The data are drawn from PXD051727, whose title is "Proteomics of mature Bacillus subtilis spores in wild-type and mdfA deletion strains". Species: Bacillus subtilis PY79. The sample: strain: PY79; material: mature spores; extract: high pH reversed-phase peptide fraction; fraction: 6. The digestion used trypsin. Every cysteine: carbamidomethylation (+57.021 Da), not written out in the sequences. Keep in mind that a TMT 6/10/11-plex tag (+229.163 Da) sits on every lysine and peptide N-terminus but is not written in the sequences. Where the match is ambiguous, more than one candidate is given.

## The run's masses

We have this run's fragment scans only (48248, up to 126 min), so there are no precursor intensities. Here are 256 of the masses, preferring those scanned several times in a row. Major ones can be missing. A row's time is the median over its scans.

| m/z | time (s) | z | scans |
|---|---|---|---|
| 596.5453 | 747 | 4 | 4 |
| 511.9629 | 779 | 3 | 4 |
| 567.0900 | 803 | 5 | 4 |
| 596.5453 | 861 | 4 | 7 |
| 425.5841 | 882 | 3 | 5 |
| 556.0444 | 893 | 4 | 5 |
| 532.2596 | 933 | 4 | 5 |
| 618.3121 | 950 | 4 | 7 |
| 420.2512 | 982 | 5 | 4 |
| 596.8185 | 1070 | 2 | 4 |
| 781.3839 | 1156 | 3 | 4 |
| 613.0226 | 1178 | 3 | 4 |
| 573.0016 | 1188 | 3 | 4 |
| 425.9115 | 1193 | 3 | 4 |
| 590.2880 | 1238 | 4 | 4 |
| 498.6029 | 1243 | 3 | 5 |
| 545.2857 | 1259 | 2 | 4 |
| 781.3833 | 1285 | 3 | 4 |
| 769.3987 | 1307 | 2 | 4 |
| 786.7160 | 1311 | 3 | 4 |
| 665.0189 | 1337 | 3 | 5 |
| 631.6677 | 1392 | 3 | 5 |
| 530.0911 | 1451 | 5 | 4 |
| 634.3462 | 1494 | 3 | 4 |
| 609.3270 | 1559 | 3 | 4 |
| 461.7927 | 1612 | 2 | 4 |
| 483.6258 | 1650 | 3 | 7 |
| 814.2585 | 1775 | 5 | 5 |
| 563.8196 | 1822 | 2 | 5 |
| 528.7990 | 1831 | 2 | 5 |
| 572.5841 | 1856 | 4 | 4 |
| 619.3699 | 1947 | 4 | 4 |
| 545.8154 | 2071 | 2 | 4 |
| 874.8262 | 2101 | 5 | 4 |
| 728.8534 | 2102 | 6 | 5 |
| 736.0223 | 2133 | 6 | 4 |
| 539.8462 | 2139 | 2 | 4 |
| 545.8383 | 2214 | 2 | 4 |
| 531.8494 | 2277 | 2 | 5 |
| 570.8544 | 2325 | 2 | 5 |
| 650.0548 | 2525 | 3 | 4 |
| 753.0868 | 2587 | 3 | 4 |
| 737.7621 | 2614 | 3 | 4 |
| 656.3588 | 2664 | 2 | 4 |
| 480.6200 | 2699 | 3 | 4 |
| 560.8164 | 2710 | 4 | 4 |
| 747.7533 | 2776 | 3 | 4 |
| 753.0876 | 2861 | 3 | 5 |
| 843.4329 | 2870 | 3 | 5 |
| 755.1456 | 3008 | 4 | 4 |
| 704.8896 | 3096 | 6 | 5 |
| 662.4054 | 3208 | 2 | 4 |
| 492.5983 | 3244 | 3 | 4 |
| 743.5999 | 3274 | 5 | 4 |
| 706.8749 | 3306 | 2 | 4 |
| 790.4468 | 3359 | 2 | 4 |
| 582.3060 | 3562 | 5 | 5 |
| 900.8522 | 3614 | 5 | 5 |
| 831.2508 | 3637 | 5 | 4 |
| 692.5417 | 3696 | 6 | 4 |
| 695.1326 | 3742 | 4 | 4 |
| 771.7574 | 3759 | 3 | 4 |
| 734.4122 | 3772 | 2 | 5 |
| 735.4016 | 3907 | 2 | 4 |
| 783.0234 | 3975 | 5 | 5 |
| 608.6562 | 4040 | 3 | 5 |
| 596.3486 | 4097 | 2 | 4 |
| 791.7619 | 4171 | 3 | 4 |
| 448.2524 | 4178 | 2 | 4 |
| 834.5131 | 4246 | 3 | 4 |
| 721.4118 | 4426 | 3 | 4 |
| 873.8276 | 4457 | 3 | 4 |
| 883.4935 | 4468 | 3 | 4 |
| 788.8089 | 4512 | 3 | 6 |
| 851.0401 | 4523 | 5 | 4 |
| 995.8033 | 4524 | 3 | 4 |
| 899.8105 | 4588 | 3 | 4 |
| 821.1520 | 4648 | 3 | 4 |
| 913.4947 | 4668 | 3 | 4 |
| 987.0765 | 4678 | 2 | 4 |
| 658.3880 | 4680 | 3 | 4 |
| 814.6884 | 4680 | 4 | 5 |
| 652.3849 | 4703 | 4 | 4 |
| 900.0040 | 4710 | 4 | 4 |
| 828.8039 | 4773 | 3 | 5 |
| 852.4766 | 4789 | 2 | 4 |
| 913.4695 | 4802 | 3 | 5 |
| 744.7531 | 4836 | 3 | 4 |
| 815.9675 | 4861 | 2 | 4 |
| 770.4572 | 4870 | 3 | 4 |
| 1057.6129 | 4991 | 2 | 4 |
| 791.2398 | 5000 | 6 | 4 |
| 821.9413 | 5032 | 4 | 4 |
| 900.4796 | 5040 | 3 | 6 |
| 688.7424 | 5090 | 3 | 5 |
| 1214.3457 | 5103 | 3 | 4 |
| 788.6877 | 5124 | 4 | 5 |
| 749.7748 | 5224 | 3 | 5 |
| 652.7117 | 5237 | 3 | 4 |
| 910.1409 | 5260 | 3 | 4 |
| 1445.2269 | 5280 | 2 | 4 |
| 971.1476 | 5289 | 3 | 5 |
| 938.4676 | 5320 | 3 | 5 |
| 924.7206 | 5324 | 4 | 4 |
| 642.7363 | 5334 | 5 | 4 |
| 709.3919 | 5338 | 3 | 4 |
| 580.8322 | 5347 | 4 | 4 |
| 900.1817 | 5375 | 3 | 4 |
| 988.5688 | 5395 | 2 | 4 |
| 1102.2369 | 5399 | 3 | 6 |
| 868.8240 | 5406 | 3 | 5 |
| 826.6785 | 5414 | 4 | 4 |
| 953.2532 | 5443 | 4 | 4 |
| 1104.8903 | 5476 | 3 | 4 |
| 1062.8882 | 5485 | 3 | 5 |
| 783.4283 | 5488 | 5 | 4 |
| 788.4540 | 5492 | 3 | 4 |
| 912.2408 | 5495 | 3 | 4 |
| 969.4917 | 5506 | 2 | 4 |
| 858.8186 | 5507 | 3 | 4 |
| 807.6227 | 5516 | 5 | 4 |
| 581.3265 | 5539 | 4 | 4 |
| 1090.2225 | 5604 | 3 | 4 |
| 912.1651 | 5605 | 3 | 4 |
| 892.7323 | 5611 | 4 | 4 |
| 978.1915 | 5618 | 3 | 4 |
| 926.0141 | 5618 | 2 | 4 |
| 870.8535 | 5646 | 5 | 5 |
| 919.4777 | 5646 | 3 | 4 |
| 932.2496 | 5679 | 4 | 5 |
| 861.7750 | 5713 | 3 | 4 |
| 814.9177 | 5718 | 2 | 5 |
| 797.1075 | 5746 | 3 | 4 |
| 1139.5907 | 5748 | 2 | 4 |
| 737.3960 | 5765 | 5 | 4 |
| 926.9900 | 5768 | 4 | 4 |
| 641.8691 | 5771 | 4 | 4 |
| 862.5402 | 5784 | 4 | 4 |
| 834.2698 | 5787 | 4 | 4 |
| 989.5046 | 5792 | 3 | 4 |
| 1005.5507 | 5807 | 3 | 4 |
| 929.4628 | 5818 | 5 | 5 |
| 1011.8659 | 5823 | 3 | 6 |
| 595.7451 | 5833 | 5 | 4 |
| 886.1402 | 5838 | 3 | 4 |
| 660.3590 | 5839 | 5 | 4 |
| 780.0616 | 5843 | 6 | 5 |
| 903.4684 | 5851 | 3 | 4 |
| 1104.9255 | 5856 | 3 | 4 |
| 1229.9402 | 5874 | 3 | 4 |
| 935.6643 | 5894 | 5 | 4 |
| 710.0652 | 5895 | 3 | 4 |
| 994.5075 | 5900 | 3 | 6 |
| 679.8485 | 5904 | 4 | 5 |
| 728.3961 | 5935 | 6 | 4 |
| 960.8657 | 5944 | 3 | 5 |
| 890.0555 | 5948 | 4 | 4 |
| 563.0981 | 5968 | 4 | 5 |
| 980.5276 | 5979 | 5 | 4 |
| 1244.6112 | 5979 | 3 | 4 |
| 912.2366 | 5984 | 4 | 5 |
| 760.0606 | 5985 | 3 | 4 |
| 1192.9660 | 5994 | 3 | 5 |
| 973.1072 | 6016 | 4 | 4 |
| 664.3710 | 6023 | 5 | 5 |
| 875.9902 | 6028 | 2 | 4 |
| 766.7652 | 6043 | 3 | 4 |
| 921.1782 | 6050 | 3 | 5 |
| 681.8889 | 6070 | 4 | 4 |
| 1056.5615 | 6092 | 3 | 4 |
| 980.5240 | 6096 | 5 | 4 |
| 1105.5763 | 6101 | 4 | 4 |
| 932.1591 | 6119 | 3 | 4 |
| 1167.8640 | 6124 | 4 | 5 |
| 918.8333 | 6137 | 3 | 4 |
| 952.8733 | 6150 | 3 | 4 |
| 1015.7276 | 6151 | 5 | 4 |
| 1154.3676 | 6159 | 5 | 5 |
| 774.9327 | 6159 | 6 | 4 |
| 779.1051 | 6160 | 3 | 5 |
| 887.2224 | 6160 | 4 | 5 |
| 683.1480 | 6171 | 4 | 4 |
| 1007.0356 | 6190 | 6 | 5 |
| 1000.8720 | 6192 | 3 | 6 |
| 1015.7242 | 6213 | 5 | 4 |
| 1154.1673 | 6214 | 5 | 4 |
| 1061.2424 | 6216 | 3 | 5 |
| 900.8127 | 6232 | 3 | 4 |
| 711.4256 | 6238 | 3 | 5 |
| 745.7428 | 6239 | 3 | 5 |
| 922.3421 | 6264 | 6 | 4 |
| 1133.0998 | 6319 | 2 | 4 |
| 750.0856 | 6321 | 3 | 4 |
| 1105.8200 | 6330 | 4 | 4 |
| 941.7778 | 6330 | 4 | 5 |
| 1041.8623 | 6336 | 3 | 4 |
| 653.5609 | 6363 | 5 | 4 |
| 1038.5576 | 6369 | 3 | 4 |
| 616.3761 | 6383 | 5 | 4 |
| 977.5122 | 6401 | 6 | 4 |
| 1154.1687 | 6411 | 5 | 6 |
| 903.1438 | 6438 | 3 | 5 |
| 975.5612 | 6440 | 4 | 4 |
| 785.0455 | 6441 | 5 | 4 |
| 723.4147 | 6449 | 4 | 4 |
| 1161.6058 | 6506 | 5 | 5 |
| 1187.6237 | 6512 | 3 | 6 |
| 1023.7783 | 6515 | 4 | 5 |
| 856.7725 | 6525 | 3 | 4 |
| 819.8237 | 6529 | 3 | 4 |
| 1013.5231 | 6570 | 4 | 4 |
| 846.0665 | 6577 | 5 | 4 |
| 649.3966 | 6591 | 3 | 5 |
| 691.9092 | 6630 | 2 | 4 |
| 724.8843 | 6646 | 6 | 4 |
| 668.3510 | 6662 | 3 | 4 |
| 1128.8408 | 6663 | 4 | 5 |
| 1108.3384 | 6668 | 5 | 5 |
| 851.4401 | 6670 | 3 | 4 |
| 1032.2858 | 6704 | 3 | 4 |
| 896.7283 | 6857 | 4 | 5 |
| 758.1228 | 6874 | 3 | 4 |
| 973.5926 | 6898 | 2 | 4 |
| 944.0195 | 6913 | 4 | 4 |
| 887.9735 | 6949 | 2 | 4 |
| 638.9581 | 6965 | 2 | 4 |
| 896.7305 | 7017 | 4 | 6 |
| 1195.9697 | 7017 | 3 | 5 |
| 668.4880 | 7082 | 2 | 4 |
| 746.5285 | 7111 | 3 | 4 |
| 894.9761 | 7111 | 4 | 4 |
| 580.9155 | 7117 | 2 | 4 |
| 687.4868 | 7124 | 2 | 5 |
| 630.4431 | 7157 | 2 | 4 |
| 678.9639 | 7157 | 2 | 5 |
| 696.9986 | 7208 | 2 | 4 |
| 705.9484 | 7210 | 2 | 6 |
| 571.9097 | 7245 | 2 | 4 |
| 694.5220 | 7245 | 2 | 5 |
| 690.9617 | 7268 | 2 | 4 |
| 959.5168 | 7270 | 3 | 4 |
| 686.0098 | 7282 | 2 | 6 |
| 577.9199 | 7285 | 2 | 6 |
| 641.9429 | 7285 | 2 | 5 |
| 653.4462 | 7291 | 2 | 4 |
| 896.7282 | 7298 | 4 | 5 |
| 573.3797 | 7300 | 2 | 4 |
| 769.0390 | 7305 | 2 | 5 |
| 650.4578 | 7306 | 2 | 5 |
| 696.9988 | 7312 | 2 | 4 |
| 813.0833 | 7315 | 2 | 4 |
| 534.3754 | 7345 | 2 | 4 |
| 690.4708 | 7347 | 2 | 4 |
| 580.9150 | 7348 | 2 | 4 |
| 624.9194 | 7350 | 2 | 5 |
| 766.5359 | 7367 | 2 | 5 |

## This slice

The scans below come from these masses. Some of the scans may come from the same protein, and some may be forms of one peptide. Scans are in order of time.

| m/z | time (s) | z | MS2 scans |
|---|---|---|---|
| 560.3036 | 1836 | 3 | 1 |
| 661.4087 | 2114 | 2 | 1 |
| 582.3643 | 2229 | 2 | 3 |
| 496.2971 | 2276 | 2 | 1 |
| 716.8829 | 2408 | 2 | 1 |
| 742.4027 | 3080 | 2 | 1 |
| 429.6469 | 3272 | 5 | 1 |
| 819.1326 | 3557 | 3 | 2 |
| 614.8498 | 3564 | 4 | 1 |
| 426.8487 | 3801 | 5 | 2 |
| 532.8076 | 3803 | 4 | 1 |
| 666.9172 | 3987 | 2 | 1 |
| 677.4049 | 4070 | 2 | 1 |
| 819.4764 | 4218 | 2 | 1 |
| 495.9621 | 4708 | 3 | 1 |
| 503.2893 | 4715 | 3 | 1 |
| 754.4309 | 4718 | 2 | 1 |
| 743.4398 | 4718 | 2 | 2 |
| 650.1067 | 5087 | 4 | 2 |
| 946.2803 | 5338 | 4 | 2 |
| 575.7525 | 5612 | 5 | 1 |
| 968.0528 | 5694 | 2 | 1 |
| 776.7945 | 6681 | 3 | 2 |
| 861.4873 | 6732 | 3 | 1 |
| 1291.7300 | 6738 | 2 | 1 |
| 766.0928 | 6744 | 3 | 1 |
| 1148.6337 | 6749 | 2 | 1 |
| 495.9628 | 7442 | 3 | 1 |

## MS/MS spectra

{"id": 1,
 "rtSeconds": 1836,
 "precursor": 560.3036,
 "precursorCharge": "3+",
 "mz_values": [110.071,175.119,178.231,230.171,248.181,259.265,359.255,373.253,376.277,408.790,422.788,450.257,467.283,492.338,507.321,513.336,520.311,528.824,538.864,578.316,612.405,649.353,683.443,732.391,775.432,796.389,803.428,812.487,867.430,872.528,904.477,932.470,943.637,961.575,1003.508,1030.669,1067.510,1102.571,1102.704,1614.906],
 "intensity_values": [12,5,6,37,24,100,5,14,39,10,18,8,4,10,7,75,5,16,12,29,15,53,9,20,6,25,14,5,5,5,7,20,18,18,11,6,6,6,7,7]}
Interpreted peaks: imm H 110.07, whole tag 230.17, y1 376.28, b2 450.26, y2 513.34, b3 578.32, y3 612.41, b4 649.35, y4 683.44, b5-CH4SO 732.39, b5 796.39, b6-CH4SO 803.43, y5 812.49, b6 867.43, b7-CH4SO 932.47, b8-CH4SO 1003.51, b8 1067.51, b9-CH4SO 1102.57
Candidate: GYQAM[Oxidation]AEAVHK
ID confidence: almost certain, 99%
Source protein: Spore germination lipase LipC (lipC, P42969)

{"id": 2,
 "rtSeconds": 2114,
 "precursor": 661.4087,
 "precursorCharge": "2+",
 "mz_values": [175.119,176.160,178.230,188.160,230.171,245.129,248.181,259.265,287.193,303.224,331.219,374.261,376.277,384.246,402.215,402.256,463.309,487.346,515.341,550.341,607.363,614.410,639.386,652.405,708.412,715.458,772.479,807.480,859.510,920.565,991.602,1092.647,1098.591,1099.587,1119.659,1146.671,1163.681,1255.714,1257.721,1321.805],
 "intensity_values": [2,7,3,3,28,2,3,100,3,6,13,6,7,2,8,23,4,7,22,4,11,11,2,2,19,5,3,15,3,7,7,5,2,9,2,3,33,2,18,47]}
Interpreted peaks: whole tag 230.17, a1 303.22, b1 331.22, a2 374.26, y1 376.28, b2-H2O 384.25, b2 402.26, y2 463.31, a3 487.35, b3 515.34, y3 550.34, y4 607.36, b4 614.41, prec-H2O 2+ 652.41, y5 708.41, b5 715.46, b6 772.48, y6 807.48, b7 859.51, y7 920.57, y8 991.60, prec 1321.81
Candidate: TAIVTGSSK
ID confidence: almost certain, 99%
Source protein: Glucose 1-dehydrogenase 2 (ycdF, P80869)

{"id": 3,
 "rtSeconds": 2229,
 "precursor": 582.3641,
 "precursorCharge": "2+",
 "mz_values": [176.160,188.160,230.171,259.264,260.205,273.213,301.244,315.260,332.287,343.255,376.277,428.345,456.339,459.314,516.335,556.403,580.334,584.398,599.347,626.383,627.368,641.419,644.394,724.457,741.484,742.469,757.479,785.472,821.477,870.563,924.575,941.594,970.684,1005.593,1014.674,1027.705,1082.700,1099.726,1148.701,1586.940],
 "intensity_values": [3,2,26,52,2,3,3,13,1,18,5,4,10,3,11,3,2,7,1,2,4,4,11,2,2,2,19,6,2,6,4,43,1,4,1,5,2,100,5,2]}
Interpreted peaks: none made
Candidate: not identified

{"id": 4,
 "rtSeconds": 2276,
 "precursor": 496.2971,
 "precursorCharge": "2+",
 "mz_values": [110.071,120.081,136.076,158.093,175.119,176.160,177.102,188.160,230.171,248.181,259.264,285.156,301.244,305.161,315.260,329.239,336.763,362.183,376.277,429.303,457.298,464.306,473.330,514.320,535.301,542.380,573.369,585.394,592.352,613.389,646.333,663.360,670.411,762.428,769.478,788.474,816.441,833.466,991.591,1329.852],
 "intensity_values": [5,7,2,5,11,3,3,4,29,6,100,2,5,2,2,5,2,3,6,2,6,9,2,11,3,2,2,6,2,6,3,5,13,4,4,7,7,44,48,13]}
Interpreted peaks: imm F 120.08, y1-NH3 158.09, y1 175.12, whole tag 230.17, int. QGV 285.16, a1 301.24, y2-NH3 305.16, b1 329.24, y3-NH3 362.18, a2 429.30, b2 457.30, b3 514.32, y5 535.30, a4 585.39, b4 613.39, y6-NH3 646.33, y6 663.36, b5 670.41, prec 991.59
Candidate: VQGVGFR
ID confidence: almost certain, 99%
Source protein: Acylphosphatase (acyP, O35031)

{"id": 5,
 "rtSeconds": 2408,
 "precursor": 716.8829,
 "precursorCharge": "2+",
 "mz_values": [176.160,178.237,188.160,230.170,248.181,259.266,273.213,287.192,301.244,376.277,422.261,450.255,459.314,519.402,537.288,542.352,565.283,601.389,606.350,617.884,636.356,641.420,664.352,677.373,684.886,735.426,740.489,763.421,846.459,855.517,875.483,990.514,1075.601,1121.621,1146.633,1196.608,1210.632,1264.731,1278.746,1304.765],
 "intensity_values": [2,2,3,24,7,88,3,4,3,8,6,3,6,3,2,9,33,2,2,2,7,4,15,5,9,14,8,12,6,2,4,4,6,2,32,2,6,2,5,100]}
Interpreted peaks: whole tag 230.17, b1 287.19, y1 376.28, a2 422.26, b2 450.26, y2-CH4SO 459.31, a3 537.29, b3 565.28, y3-CH4SO 606.35, a4 636.36, b4 664.35, prec-CH4SO 2+ 684.89, a5 735.43, b5 763.42, b6-CH4SO 846.46
Candidate: GYDVVM[Oxidation]M[Oxidation]K
ID confidence: almost certain, 99%
Source protein: UPF0180 protein YkuS (ykuS, O34783)

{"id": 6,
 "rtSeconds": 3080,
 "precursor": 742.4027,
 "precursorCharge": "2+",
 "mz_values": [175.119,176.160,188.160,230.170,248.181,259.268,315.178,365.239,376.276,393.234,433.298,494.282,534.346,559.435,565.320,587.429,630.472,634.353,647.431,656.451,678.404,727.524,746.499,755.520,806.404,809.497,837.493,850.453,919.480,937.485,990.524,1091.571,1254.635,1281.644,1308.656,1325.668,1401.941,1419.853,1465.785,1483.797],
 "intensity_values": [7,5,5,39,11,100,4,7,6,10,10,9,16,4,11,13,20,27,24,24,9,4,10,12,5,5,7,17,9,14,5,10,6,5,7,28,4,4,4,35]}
Interpreted peaks: y1 175.12, whole tag 230.17, y3-H2O 315.18, a1 365.24, b1 393.23, b2 494.28, b3 565.32, y6 634.35, b4 678.40, y8 806.40, b6 850.45, y9 919.48, b7 937.49, y10 990.52, y11 1091.57, prec 1483.80
Candidate: YTALGDSLTTGR
ID confidence: almost certain, 99%
Source protein: Spore germination lipase LipC (lipC, P42969)

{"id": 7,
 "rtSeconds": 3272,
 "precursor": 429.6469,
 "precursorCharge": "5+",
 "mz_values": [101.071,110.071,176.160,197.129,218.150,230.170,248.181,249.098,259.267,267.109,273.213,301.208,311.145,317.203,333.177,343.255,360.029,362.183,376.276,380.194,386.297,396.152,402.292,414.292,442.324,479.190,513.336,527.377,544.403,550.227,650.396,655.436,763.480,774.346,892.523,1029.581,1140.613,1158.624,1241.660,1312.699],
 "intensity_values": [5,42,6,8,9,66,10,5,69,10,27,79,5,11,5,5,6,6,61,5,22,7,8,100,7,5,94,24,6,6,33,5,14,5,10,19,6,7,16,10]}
Interpreted peaks: imm Q 101.07, imm H 110.07, whole tag 230.17, int. EH-H2O 249.10, int. EH 267.11, a1 273.21, b1 301.21, int. HEI-H2O 362.18, y1 376.28, int. HEI 380.19, a2 386.30, int. EHE 396.15, b2 414.29, y2 513.34, b3 527.38, y3 650.40, b4 655.44, y4 763.48, y5 892.52, y6 1029.58, y7-H2O 1140.61, y7 1158.62, y8-CH4SO 1241.66, y9-CH4SO 1312.70
Candidate: ALLQLAM[Oxidation]EHEIHHK
ID confidence: almost certain, 99%
Source protein: Uncharacterized protein YjoA (yjoA, O34334)

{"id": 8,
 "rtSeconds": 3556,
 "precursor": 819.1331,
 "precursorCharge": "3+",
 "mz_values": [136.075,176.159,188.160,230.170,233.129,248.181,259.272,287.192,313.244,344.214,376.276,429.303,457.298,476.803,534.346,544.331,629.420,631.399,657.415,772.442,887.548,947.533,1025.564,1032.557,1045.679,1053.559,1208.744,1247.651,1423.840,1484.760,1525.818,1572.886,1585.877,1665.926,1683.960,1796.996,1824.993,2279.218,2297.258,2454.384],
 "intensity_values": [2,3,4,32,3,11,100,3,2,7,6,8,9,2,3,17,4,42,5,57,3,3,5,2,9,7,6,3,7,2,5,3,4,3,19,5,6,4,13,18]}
Interpreted peaks: imm Y 136.08, whole tag 230.17, b1 287.19, b2 344.21, y1 376.28, a3 429.30, b3 457.30, y3 534.35, b4 544.33, a5 629.42, y4 631.40, b5 657.42, b6 772.44, y13-H2O 2+ 947.53, b8 1032.56, y6 1045.68, y7 1208.74, b10 1247.65, y9 1423.84, y11-H2O 1665.93, y11 1683.96, a13 1797.00, b13 1824.99
Candidate: GGISIDPYTNYGKPGTK
ID confidence: almost certain, 99%
Source protein: NADPH-dependent 7-cyano-7-deazaguanine reductase (queF, O31678)

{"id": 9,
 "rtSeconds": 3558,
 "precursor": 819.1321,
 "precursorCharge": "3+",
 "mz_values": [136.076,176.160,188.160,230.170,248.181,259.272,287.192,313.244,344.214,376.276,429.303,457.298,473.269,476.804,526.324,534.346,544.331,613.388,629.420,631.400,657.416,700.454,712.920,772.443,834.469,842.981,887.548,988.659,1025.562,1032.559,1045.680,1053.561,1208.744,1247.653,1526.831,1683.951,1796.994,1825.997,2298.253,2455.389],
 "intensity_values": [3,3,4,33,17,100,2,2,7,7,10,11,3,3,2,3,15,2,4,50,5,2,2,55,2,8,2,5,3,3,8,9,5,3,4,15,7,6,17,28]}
Same precursor as scan 8 and at about the same time. The peaks in common include scan 8's b8, b10, y1, y3, y4, y6, y7 and y11.
Interpreted peaks: imm Y 136.08, whole tag 230.17, b1 287.19, b2 344.21, y1 376.28, a3 429.30, b3 457.30, b4-H2O 526.32, y3 534.35, b4 544.33, y4-H2O 613.39, a5 629.42, y4 631.40, b5 657.42, b6 772.44, y5 988.66, b8 1032.56, y6 1045.68, y7 1208.74, b10 1247.65, y11 1683.95, prec 2455.39
Candidate: GGISIDPYTNYGKPGTK
ID confidence: almost certain, 99%
Source protein: NADPH-dependent 7-cyano-7-deazaguanine reductase (queF, O31678)

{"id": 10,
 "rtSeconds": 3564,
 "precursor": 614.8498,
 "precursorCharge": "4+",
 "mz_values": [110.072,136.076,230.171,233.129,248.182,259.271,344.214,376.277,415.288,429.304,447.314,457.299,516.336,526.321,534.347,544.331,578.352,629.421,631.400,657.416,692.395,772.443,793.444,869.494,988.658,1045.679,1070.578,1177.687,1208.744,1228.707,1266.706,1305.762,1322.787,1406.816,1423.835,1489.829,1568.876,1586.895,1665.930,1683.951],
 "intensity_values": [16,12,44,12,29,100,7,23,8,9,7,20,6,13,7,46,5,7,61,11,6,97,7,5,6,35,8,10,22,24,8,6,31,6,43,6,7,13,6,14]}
Interpreted peaks: imm Y 136.08, whole tag 230.17, b2 344.21, y1 376.28, int. GK 415.29, a3 429.30, b3 457.30, y3-H2O 516.34, b4-H2O 526.32, y3 534.35, b4 544.33, int. YGK 578.35, a5 629.42, y4 631.40, b5 657.42, int. NYGK 692.40, b6 772.44, b7 869.49, y5 988.66, y6 1045.68, y7 1208.74, y8-NH3 1305.76, y8 1322.79, y9-NH3 1406.82, y9 1423.84, y10-H2O 1568.88, y10 1586.90, y11-H2O 1665.93, y11 1683.95
Candidate: GGISIDPYTNYGKPGTK as its M+1 isotope
ID confidence: almost certain, 99%
Source protein: NADPH-dependent 7-cyano-7-deazaguanine reductase (queF, O31678)

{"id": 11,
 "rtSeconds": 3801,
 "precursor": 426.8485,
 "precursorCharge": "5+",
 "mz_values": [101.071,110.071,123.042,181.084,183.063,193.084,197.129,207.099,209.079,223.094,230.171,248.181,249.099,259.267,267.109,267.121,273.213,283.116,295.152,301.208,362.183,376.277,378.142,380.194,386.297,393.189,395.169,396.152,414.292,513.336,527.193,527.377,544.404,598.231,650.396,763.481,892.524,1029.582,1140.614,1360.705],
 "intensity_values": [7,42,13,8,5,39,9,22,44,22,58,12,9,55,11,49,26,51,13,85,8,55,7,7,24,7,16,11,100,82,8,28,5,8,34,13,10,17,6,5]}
Interpreted peaks: imm Q 101.07, imm H 110.07, whole tag 230.17, int. EH-H2O 249.10, int. EH 267.11, a1 273.21, b1 301.21, int. HEI-H2O 362.18, y1 376.28, int. EHE-H2O 378.14, int. HEI 380.19, a2 386.30, int. EHE 396.15, b2 414.29, y2 513.34, int. MEHE 527.19, b3 527.38, y3 650.40, y4 763.48, y5 892.52, y6 1029.58, y7-H2O 1140.61, y9 1360.71
Candidate: ALLQLAMEHEIHHK as its M+2 isotope
ID confidence: almost certain, 98%
Source protein: Uncharacterized protein YjoA (yjoA, O34334)

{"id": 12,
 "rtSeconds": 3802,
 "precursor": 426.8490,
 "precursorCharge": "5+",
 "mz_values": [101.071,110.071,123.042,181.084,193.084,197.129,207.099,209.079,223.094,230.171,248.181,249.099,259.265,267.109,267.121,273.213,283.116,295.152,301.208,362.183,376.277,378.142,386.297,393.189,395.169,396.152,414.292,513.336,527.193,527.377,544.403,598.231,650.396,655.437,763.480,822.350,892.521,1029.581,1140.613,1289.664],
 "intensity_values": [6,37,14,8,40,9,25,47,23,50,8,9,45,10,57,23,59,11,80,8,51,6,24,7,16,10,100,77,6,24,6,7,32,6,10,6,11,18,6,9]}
Interpreted peaks: imm Q 101.07, imm H 110.07, whole tag 230.17, int. EH-H2O 249.10, int. EH 267.11, a1 273.21, b1 301.21, y1 376.28, int. EHE-H2O 378.14, a2 386.30, int. EHE 396.15, b2 414.29, y2 513.34, int. MEHE 527.19, b3 527.38, y3 650.40, b4 655.44, y4 763.48, y5 892.52, y6 1029.58, y7-H2O 1140.61, y8 1289.66
Candidate: ALLQLAMEHEIHHK as its M+2 isotope
ID confidence: almost certain, 99%
Source protein: Uncharacterized protein YjoA (yjoA, O34334)

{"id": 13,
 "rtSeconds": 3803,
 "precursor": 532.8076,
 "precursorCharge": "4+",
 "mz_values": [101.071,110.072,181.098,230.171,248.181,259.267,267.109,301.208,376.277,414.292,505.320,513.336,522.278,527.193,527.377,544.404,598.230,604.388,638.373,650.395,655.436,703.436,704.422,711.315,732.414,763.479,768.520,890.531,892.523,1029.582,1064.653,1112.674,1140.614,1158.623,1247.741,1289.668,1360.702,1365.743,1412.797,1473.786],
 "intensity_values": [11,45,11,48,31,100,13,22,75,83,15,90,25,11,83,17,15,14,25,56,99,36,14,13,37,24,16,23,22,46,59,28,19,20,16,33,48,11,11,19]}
Against scan 7, this peptide measures about 16.00 Da lighter. The peaks in common include scan 7's b4, y1, y2, y3, y4, y5, y6 and y7.
Interpreted peaks: imm Q 101.07, imm H 110.07, whole tag 230.17, int. EH 267.11, b1 301.21, y1 376.28, b2 414.29, y2 513.34, int. MEHE 527.19, b3 527.38, y3 650.40, b4 655.44, y4 763.48, b5 768.52, y5 892.52, y6 1029.58, y7-H2O 1140.61, y7 1158.62, y8 1289.67, y9 1360.70, b10 1365.74, y10 1473.79
Candidate: ALLQLAMEHEIHHK
ID confidence: almost certain, 99%
Source protein: Uncharacterized protein YjoA (yjoA, O34334)

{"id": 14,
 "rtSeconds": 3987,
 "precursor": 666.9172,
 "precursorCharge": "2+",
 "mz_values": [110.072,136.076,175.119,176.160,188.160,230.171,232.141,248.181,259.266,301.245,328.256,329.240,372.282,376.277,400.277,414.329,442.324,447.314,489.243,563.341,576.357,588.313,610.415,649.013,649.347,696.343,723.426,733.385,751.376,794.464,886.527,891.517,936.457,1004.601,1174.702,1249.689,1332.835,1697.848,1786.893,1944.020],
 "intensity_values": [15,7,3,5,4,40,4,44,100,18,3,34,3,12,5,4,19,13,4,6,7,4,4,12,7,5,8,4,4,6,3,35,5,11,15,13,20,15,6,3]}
Interpreted peaks: whole tag 230.17, a1 301.25, b1 329.24, y1 376.28, a2 414.33, b2 442.32, y2 447.31, y3 576.36, b4 610.42, y4 723.43, y5 794.46, b6 886.53, y6 891.52, y7 1004.60, prec 1332.84
Candidate: VLPAFEAK
ID confidence: almost certain, 99%
Source protein: Farnesyl diphosphate phosphatase YisP (yisP, O06728)

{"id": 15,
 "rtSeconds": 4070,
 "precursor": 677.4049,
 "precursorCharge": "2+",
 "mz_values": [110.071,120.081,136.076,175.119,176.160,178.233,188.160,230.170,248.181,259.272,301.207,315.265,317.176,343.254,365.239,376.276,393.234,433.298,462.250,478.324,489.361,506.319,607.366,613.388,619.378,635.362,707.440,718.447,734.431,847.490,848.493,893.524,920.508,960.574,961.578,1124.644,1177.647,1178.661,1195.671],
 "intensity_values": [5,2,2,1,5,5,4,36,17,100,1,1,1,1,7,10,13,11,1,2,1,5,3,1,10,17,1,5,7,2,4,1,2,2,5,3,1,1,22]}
Interpreted peaks: imm Y 136.08, whole tag 230.17, a1 365.24, y1 376.28, b1 393.23, y2 433.30, a2 478.32, b2 506.32, a3 607.37, y3 619.38, b3 635.36, y4 718.45, b4 734.43, y5 847.49, y5 13C 848.49, b5 920.51, y6 960.57, y6 13C 961.58
Candidate: YIEVWGK as its M+1 isotope
ID confidence: almost certain, 99%
Source protein: NADPH-dependent 7-cyano-7-deazaguanine reductase (queF, O31678)

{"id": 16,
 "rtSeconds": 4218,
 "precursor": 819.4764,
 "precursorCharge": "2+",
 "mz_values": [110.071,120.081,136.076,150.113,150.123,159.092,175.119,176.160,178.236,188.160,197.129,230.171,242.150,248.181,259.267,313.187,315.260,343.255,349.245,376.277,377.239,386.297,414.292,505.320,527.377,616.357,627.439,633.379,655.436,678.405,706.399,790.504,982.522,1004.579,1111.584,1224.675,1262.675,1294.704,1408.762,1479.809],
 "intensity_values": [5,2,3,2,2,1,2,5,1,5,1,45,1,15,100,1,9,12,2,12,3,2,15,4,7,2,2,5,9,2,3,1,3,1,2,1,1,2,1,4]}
Interpreted peaks: imm Y 136.08, imm W 159.09, whole tag 230.17, int. AIQ 313.19, a1 315.26, b1 343.26, y1 376.28, a2 386.30, b2 414.29, y2 505.32, b3 527.38, y3-NH3 616.36, a4 627.44, y3 633.38, b4 655.44, y5 982.52, b6 1004.58, y8 1294.70
Candidate: IAIQYWQEK as its M+1 isotope
ID confidence: almost certain, 99%
Source protein: Uncharacterized aminotransferase YodT (yodT, O34662)

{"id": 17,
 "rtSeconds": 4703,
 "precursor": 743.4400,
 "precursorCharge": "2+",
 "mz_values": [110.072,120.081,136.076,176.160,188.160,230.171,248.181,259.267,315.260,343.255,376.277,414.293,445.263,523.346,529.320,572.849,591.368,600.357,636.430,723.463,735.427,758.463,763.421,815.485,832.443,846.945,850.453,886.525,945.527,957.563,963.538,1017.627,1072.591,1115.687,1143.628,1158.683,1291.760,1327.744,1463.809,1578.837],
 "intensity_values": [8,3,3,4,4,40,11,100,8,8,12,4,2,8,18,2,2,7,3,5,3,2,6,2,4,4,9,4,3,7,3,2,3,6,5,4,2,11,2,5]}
Interpreted peaks: imm F 120.08, imm Y 136.08, whole tag 230.17, a1 315.26, b1 343.26, y1 376.28, b2 414.29, y2 523.35, b3 529.32, b4 600.36, y3 636.43, y4 723.46, a5 735.43, b5 763.42, b6-H2O 832.44, b6 850.45, y5 886.53, b7-H2O 945.53, y6 957.56, b7 963.54, y7 1072.59, y8 1143.63
Candidate: IADAYSIFK
ID confidence: almost certain, 99%
Source protein: Spore germination lipase LipC (lipC, P42969)

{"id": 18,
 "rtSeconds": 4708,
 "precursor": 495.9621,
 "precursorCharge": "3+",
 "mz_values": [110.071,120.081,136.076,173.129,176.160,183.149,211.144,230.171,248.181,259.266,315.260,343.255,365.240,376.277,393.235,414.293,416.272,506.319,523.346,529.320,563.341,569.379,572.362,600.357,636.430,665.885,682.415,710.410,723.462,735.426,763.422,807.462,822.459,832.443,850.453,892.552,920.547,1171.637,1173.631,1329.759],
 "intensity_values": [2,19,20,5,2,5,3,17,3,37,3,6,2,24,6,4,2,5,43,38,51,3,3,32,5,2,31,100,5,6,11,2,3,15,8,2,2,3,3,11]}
The same neutral mass as scan 17, at another charge and at about the same time. Recurring here: scan 17's b3, b4, b5, b6, y1, y2, y3 and y4.
Interpreted peaks: imm F 120.08, imm Y 136.08, whole tag 230.17, a1 315.26, b1 343.26, y1 376.28, b2 414.29, y2-NH3 506.32, y2 523.35, b3 529.32, a4 572.36, b4 600.36, y3 636.43, y4 723.46, a5 735.43, b5 763.42, a6 822.46, b6-H2O 832.44, b6 850.45
Candidate: IADAYSIFK
ID confidence: almost certain, 99%
Source protein: Spore germination lipase LipC (lipC, P42969)

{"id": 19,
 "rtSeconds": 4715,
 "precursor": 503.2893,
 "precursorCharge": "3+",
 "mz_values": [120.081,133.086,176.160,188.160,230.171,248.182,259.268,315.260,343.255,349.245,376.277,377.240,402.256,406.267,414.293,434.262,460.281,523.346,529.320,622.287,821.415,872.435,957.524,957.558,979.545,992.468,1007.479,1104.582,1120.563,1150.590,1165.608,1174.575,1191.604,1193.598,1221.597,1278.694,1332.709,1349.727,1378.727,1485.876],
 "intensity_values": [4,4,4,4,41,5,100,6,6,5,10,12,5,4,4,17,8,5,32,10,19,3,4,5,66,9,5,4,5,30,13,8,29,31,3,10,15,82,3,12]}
Interpreted peaks: imm F 120.08, whole tag 230.17, a1 315.26, b1 343.26, y1 376.28, b2 414.29, y2 523.35, b6 872.44, y6 957.56, y8 1165.61
Candidate: IADAYSIFK + a sodium ion in place of a proton (+21.982 Da) (site open)
ID confidence: about even, 40%
Source protein: Spore germination lipase LipC (lipC, P42969), if the peptide is right

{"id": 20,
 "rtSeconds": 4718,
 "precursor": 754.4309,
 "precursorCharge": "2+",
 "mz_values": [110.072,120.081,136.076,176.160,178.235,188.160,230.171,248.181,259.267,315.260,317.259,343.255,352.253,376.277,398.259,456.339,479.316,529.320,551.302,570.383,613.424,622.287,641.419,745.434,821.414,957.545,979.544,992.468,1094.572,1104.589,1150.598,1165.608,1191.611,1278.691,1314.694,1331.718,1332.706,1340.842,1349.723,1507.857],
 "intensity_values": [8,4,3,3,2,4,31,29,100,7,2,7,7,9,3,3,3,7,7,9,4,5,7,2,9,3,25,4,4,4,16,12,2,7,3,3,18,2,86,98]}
Interpreted peaks: imm F 120.08, imm Y 136.08, whole tag 230.17, a1 315.26, b1 343.26, y1 376.28, b3 551.30, prec-H2O 2+ 745.43, y7 1094.57, y8 1165.61, prec 1507.86
Candidate: IADAYSIFK + a sodium ion in place of a proton (+21.982 Da) (site open)
ID confidence: about even, 40%
Source protein: Spore germination lipase LipC (lipC, P42969), if the peptide is right

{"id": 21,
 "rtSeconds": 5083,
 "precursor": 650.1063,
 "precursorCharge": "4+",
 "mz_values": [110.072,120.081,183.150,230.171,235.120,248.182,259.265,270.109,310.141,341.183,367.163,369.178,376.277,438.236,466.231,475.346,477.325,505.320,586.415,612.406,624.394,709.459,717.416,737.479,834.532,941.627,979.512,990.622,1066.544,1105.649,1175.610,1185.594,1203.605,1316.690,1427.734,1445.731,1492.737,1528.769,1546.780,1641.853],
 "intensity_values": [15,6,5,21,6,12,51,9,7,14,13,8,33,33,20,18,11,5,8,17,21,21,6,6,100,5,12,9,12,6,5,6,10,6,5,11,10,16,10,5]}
Interpreted peaks: imm H 110.07, imm F 120.08, whole tag 230.17, y1 376.28, y2 475.35, y3 612.41, y4 709.46, b4 717.42, b6 979.51, b7 1066.54, a8 1175.61, b8-H2O 1185.59, b8 1203.61, b9 1316.69, b10-H2O 1427.73, b10 1445.73, b11-H2O 1528.77, b11 1546.78, b12-H2O 1641.85
Candidate: WITSFN[Deamidated]SHLETLASAPHVK
ID confidence: almost certain, 98%
Source protein: Spore germination lipase LipC (lipC, P42969)

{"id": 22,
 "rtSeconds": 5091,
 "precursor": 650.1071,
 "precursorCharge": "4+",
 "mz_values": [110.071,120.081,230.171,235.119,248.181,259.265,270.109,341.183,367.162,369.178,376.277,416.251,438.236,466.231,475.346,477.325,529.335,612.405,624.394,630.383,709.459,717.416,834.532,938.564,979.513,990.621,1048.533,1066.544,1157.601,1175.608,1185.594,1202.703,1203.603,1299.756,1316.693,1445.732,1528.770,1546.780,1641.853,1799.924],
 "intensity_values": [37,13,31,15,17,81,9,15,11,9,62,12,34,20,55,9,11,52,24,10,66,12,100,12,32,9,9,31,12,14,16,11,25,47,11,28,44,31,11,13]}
Same precursor as scan 21 and at about the same time. Recurring here: that scan's b8, b9, b10, b11, y1, y2, y3 and y4.
Interpreted peaks: imm H 110.07, imm F 120.08, whole tag 230.17, int. PH 235.12, y1 376.28, b1 416.25, y2 475.35, b2 529.34, y3 612.41, b3 630.38, y4 709.46, b4 717.42, y7 938.56, b6 979.51, b7-H2O 1048.53, b7 1066.54, a8 1175.61, b8-H2O 1185.59, b8 1203.60, b9 1316.69, b10 1445.73, b11-H2O 1528.77, b11 1546.78, b12-H2O 1641.85, b14-H2O 1799.92
Candidate: WITSFN[Deamidated]SHLETLASAPHVK
ID confidence: almost certain, 98%
Source protein: Spore germination lipase LipC (lipC, P42969)

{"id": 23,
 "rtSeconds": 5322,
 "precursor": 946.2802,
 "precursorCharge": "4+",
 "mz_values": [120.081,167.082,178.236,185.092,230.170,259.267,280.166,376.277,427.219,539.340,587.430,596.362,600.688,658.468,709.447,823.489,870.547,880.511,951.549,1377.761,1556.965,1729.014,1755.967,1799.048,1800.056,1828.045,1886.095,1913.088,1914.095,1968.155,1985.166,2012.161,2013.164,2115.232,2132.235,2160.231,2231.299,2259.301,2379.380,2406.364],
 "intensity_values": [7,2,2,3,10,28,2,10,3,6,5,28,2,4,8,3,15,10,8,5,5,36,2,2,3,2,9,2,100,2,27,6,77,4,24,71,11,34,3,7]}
Interpreted peaks: none made
Candidate: unidentified

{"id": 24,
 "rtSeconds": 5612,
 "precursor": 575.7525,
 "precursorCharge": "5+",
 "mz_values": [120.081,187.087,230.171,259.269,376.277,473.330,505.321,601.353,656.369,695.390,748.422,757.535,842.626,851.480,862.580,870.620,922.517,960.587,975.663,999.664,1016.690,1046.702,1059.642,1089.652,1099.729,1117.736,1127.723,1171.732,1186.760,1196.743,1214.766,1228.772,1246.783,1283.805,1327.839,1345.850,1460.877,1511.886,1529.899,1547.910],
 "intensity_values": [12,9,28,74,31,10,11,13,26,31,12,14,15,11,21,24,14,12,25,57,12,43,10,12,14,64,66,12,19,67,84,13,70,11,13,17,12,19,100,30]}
Interpreted peaks: whole tag 230.17, y1 376.28, y2 505.32, b3 757.54, a4 842.63, y3 862.58, b4 870.62, y4 975.66, b5 999.66, y5 1046.70, y6-H2O 1099.73, y6 1117.74, b6 1127.72, a7 1186.76, b7-H2O 1196.74, b7 1214.77, y7-H2O 1228.77, y7 1246.78, b8 1327.84, y8 1345.85, y9 1460.88, b10-H2O 1511.89, b10 1529.90, y10 1547.91
Candidate: KIGIEQSLSDVEAALKEK
ID confidence: almost certain, 99%
Source protein: UPF0180 protein YkuS (ykuS, O34783)

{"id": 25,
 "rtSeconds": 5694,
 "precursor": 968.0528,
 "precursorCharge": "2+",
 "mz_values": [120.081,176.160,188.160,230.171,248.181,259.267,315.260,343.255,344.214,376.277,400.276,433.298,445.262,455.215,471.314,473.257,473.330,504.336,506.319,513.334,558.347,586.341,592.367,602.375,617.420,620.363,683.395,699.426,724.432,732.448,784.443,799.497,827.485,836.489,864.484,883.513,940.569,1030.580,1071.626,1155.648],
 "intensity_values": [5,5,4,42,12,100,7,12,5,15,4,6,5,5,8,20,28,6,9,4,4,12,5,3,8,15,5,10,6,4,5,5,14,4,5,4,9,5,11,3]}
Interpreted peaks: imm F 120.08, whole tag 230.17, a1 315.26, b1 343.26, y1 376.28, y2 433.30, int. PEID 455.22, y3 504.34, b2 506.32, a3 592.37, y4 617.42, b3 620.36, y5 732.45, a5 836.49, b5 864.48, y8 1071.63
Candidate: LYNPFPEIDIAGK
ID confidence: almost certain, 99%
Source protein: Spore germination lipase LipC (lipC, P42969)

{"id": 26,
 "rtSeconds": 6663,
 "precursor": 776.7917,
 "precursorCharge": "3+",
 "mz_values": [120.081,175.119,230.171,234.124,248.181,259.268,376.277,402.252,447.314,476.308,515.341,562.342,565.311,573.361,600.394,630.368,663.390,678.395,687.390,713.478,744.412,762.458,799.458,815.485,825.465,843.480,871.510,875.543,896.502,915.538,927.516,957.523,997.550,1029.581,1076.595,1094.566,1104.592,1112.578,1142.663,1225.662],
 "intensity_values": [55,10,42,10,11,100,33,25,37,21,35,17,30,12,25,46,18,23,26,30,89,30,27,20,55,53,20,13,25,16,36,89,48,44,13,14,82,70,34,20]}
Interpreted peaks: imm F 120.08, whole tag 230.17, y1 376.28, y2 447.31, b2 476.31, b3 573.36, y4 663.39, y5 762.46, b5 799.46, y6 875.54, b6 927.52
Candidate: VFPPEQAITQLIVSEAK
ID confidence: about even, 50%
Close rivals: VFPPEQAITQIIVSEAK, about even, 50%
Source protein: Uncharacterized aminotransferase YodT (yodT, O34662)
Apparently also in the isolation window: TALDGGVNFIDTAFIYGLGR, 3+, precursor 777.09. Ions: y1 175.12, b3 515.34, y5 565.31, b4 630.37, y6 678.40, b5 687.39, b6 744.41, y7 825.47, b7 843.48, y8 896.50, b8 957.52, y9 997.55, b9 1104.59, y10 1112.58, y11 1225.66

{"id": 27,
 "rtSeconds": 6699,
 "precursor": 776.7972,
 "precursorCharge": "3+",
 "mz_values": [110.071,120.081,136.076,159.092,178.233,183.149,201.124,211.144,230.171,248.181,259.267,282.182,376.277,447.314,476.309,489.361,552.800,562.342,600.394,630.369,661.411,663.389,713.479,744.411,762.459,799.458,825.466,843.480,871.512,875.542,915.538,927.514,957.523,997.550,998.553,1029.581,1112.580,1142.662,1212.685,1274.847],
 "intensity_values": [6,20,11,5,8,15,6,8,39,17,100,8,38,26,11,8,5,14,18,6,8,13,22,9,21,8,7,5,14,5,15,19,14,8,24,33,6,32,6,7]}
Interpreted peaks: imm F 120.08, whole tag 230.17, y1 376.28, y2 447.31, b2 476.31, y4 663.39, y5 762.46, b5 799.46, y6 875.54, b6 927.51, b7 998.55, b9 1212.69
Candidate: VFPPEQAITQLIVSEAK
ID confidence: about even, 45%
Close rivals: VFPPEQAITQIIVSEAK, about even, 45%
Source protein: Uncharacterized aminotransferase YodT (yodT, O34662)

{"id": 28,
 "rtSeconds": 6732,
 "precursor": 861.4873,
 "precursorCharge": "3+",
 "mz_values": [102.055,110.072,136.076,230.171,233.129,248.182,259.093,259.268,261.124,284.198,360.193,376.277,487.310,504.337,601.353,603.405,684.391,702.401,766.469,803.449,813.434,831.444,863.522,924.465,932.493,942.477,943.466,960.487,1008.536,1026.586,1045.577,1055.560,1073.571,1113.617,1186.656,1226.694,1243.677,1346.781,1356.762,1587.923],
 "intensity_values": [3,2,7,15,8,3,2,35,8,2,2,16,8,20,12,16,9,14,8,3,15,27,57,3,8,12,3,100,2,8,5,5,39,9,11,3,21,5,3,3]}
Interpreted peaks: imm E 102.06, imm Y 136.08, whole tag 230.17, int. YP-CO 233.13, int. EE 259.09, int. YP 261.12, int. ILG 284.20, int. PYV 360.19, y1 376.28, b3 487.31, y2 504.34, b4 601.35, y3 603.41, b5-H2O 684.39, b5 702.40, y4 766.47, a6 803.45, b6-H2O 813.43, b6 831.44, y5 863.52, a7 932.49, b7-H2O 942.48, b7-NH3 943.47, b7 960.49, y6 1026.59, a8 1045.58, b8-H2O 1055.56, b8 1073.57, y7 1113.62, b9 1186.66, y8 1226.69, b10 1243.68, b11 1356.76
Candidate: SGLNTEEILGLLSYPYVQK
ID confidence: almost certain, 99%
Source protein: Spore germination lipase LipC (lipC, P42969)

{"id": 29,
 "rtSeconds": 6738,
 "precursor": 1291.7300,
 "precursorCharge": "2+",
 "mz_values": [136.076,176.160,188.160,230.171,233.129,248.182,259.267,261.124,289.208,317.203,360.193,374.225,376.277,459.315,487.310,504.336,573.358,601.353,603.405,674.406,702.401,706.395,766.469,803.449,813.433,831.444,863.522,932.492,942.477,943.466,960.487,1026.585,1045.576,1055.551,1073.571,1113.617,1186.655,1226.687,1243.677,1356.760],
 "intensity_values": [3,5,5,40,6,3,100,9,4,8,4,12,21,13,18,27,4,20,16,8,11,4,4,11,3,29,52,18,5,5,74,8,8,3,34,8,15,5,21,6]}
The same neutral mass as scan 28, in a different charge state and at about the same time. The peaks in common include that scan's b11, y1, y2, y3, y4, y5, y6 and y7.
Interpreted peaks: imm Y 136.08, whole tag 230.17, int. YP-CO 233.13, int. YP 261.12, a1 289.21, b1 317.20, int. PYV 360.19, b2 374.23, y1 376.28, a3 459.32, b3 487.31, y2 504.34, a4 573.36, b4 601.35, y3 603.41, a5 674.41, b5 702.40, y4 766.47, a6 803.45, b6-H2O 813.43, b6 831.44, y5 863.52, a7 932.49, b7-H2O 942.48, b7-NH3 943.47, b7 960.49, y6 1026.59, a8 1045.58, b8 1073.57, y7 1113.62, b9 1186.66, b10 1243.68, b11 1356.76
Candidate: SGLNTEEILGLLSYPYVQK
ID confidence: almost certain, 99%
Source protein: Spore germination lipase LipC (lipC, P42969)

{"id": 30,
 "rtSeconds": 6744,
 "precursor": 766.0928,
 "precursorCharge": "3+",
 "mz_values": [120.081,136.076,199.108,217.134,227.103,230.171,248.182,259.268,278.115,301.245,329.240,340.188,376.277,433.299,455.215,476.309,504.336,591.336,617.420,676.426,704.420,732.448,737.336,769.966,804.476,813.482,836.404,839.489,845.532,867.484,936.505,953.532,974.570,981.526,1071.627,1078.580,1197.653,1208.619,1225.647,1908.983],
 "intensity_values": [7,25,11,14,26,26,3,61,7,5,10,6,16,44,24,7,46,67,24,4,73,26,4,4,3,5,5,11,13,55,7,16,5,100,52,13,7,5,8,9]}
Against scan 25, this peptide measures about 361.17 Da heavier. Shared peaks include scan 25's y1, y2, y3, y4, y5 and y8. Moved by the same mass: scan 25's b1 to 704.42 (b4 here), b2 to 867.48 (b5 here), b3 to 981.53 (b6 here), b5 to 1225.65 (b8 here).
Interpreted peaks: imm F 120.08, imm Y 136.08, int. PE-CO 199.11, int. PE 227.10, whole tag 230.17, int. YN 278.12, a1 301.25, b1 329.24, int. PEI 340.19, y1 376.28, y2 433.30, int. PEID 455.22, b2 476.31, y3 504.34, b3 591.34, y4 617.42, a4 676.43, b4 704.42, y5 732.45, a5 839.49, y6 845.53, b5 867.48, a6 953.53, y7 974.57, b6 981.53, y8 1071.63, b7 1078.58, a8 1197.65, b8-NH3 1208.62, b8 1225.65
Candidate: VFN[Deamidated]LYNPFPEIDIAGK
ID confidence: almost certain, 99%
Source protein: Spore germination lipase LipC (lipC, P42969)

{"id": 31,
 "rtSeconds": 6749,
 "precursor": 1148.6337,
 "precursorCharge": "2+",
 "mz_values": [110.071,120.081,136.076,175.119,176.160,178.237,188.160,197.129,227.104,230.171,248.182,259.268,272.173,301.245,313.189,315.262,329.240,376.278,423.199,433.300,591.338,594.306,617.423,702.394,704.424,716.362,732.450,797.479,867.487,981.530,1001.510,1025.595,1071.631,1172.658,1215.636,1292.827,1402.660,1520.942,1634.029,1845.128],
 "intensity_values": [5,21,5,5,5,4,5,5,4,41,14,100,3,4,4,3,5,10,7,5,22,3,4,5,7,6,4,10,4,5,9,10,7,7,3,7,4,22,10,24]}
Same neutral mass as scan 30, in a different charge state and at about the same time. Shared peaks include scan 30's b4, b5, b6, y1, y2, y4, y5 and y8.
Interpreted peaks: imm F 120.08, imm Y 136.08, whole tag 230.17, a1 301.25, b1 329.24, y1 376.28, y2 433.30, b3 591.34, y4 617.42, b4 704.42, y5 732.45, b5 867.49, b6 981.53, y8 1071.63
Candidate: VFN[Deamidated]LYNPFPEIDIAGK
ID confidence: almost certain, 98%
Source protein: Spore germination lipase LipC (lipC, P42969)

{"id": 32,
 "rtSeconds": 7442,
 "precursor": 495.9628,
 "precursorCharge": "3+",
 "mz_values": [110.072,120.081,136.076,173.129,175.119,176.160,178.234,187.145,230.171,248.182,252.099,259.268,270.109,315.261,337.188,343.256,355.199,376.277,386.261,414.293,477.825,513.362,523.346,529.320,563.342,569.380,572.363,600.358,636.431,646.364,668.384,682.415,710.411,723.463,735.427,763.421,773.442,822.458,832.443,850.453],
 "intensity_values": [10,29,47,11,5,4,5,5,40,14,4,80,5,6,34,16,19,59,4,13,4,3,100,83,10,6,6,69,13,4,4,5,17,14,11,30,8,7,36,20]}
Same neutral mass as scan 17, at another charge, but 46 min later. The peaks in common include that scan's b3, b4, b5, b6, y1, y2, y3 and y4.
Interpreted peaks: imm F 120.08, imm Y 136.08, whole tag 230.17, a1 315.26, b1 343.26, y1 376.28, b2 414.29, y2 523.35, b3 529.32, a4 572.36, b4 600.36, y3 636.43, y4 723.46, a5 735.43, b5 763.42, a6 822.46, b6-H2O 832.44, b6 850.45
Candidate: IADAYSIFK
ID confidence: almost certain, 99%
Source protein: Spore germination lipase LipC (lipC, P42969)

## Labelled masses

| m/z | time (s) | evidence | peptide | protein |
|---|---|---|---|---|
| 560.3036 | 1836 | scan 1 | GYQAM[Oxidation]AEAVHK | lipC |
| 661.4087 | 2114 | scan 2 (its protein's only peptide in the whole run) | TAIVTGSSK | ycdF (rests on one peptide) |
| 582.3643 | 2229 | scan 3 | not assigned | - |
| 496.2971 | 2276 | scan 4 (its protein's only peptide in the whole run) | VQGVGFR | acyP (rests on one peptide) |
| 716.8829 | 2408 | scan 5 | GYDVVM[Oxidation]M[Oxidation]K | ykuS |
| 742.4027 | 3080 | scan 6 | YTALGDSLTTGR | lipC |
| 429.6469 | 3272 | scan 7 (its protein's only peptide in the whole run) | ALLQLAM[Oxidation]EHEIHHK | yjoA (rests on one peptide) |
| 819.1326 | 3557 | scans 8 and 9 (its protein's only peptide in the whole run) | GGISIDPYTNYGKPGTK | queF (rests on one peptide) |
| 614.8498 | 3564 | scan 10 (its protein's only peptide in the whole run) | GGISIDPYTNYGKPGTK as its M+1 isotope | queF (rests on one peptide) |
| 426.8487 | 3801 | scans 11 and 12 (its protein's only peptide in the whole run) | ALLQLAMEHEIHHK as its M+2 isotope | yjoA (rests on one peptide) |
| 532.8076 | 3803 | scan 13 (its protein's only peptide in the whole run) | ALLQLAMEHEIHHK | yjoA (rests on one peptide) |
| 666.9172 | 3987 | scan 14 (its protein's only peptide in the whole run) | VLPAFEAK | yisP (rests on one peptide) |
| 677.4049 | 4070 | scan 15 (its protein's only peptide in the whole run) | YIEVWGK as its M+1 isotope | queF (rests on one peptide) |
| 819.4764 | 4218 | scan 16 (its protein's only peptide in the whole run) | IAIQYWQEK as its M+1 isotope | yodT (rests on one peptide) |
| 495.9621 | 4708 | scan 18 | IADAYSIFK | lipC |
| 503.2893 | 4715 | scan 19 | IADAYSIFK with a sodium ion in place of a proton (+21.982 Da); the site is not settled (only a guess) | lipC, if the peptide is right |
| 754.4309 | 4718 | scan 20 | IADAYSIFK with a sodium ion in place of a proton (+21.982 Da); the site is not settled (only a guess) | lipC, if the peptide is right |
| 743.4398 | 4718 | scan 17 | IADAYSIFK | lipC |
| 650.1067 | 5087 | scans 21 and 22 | WITSFN[Deamidated]SHLETLASAPHVK | lipC |
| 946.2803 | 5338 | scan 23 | not assigned | - |
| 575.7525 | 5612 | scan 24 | KIGIEQSLSDVEAALKEK | ykuS |
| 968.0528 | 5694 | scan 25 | LYNPFPEIDIAGK | lipC |
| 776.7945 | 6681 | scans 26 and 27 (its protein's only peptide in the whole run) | VFPPEQAITQLIVSEAK (I or L uncertain) | yodT (rests on one peptide) |
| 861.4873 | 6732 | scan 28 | SGLNTEEILGLLSYPYVQK | lipC |
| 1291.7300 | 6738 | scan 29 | SGLNTEEILGLLSYPYVQK | lipC |
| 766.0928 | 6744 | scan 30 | VFN[Deamidated]LYNPFPEIDIAGK | lipC |
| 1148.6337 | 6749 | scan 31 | VFN[Deamidated]LYNPFPEIDIAGK | lipC |
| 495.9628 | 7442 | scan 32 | IADAYSIFK | lipC |

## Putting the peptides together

- Scans 1, 6, 17, 18, 21, 22, 25, 28, 29, 30, 31 and 32: 7 peptides of Spore germination lipase LipC (lipC, P42969). These scans cover residues 5-16, 49-67, 133-176 and 194-204 of its 213 residues. Scans 19 and 20 may belong here too.
- Scans 5 and 24: 2 peptides of UPF0180 protein YkuS (ykuS, O34783). These scans cover residues 4-29 of its 81 residues.
- Scans 8, 9, 10 and 15: 2 peptides of NADPH-dependent 7-cyano-7-deazaguanine reductase (queF, O31678). These scans cover residues 116-122 and 127-143 of its 165 residues.
- Scans 16, 26 and 27: 2 peptides of Uncharacterized aminotransferase YodT (yodT, O34662). These scans cover residues 110-118 and 373-389 of its 444 residues.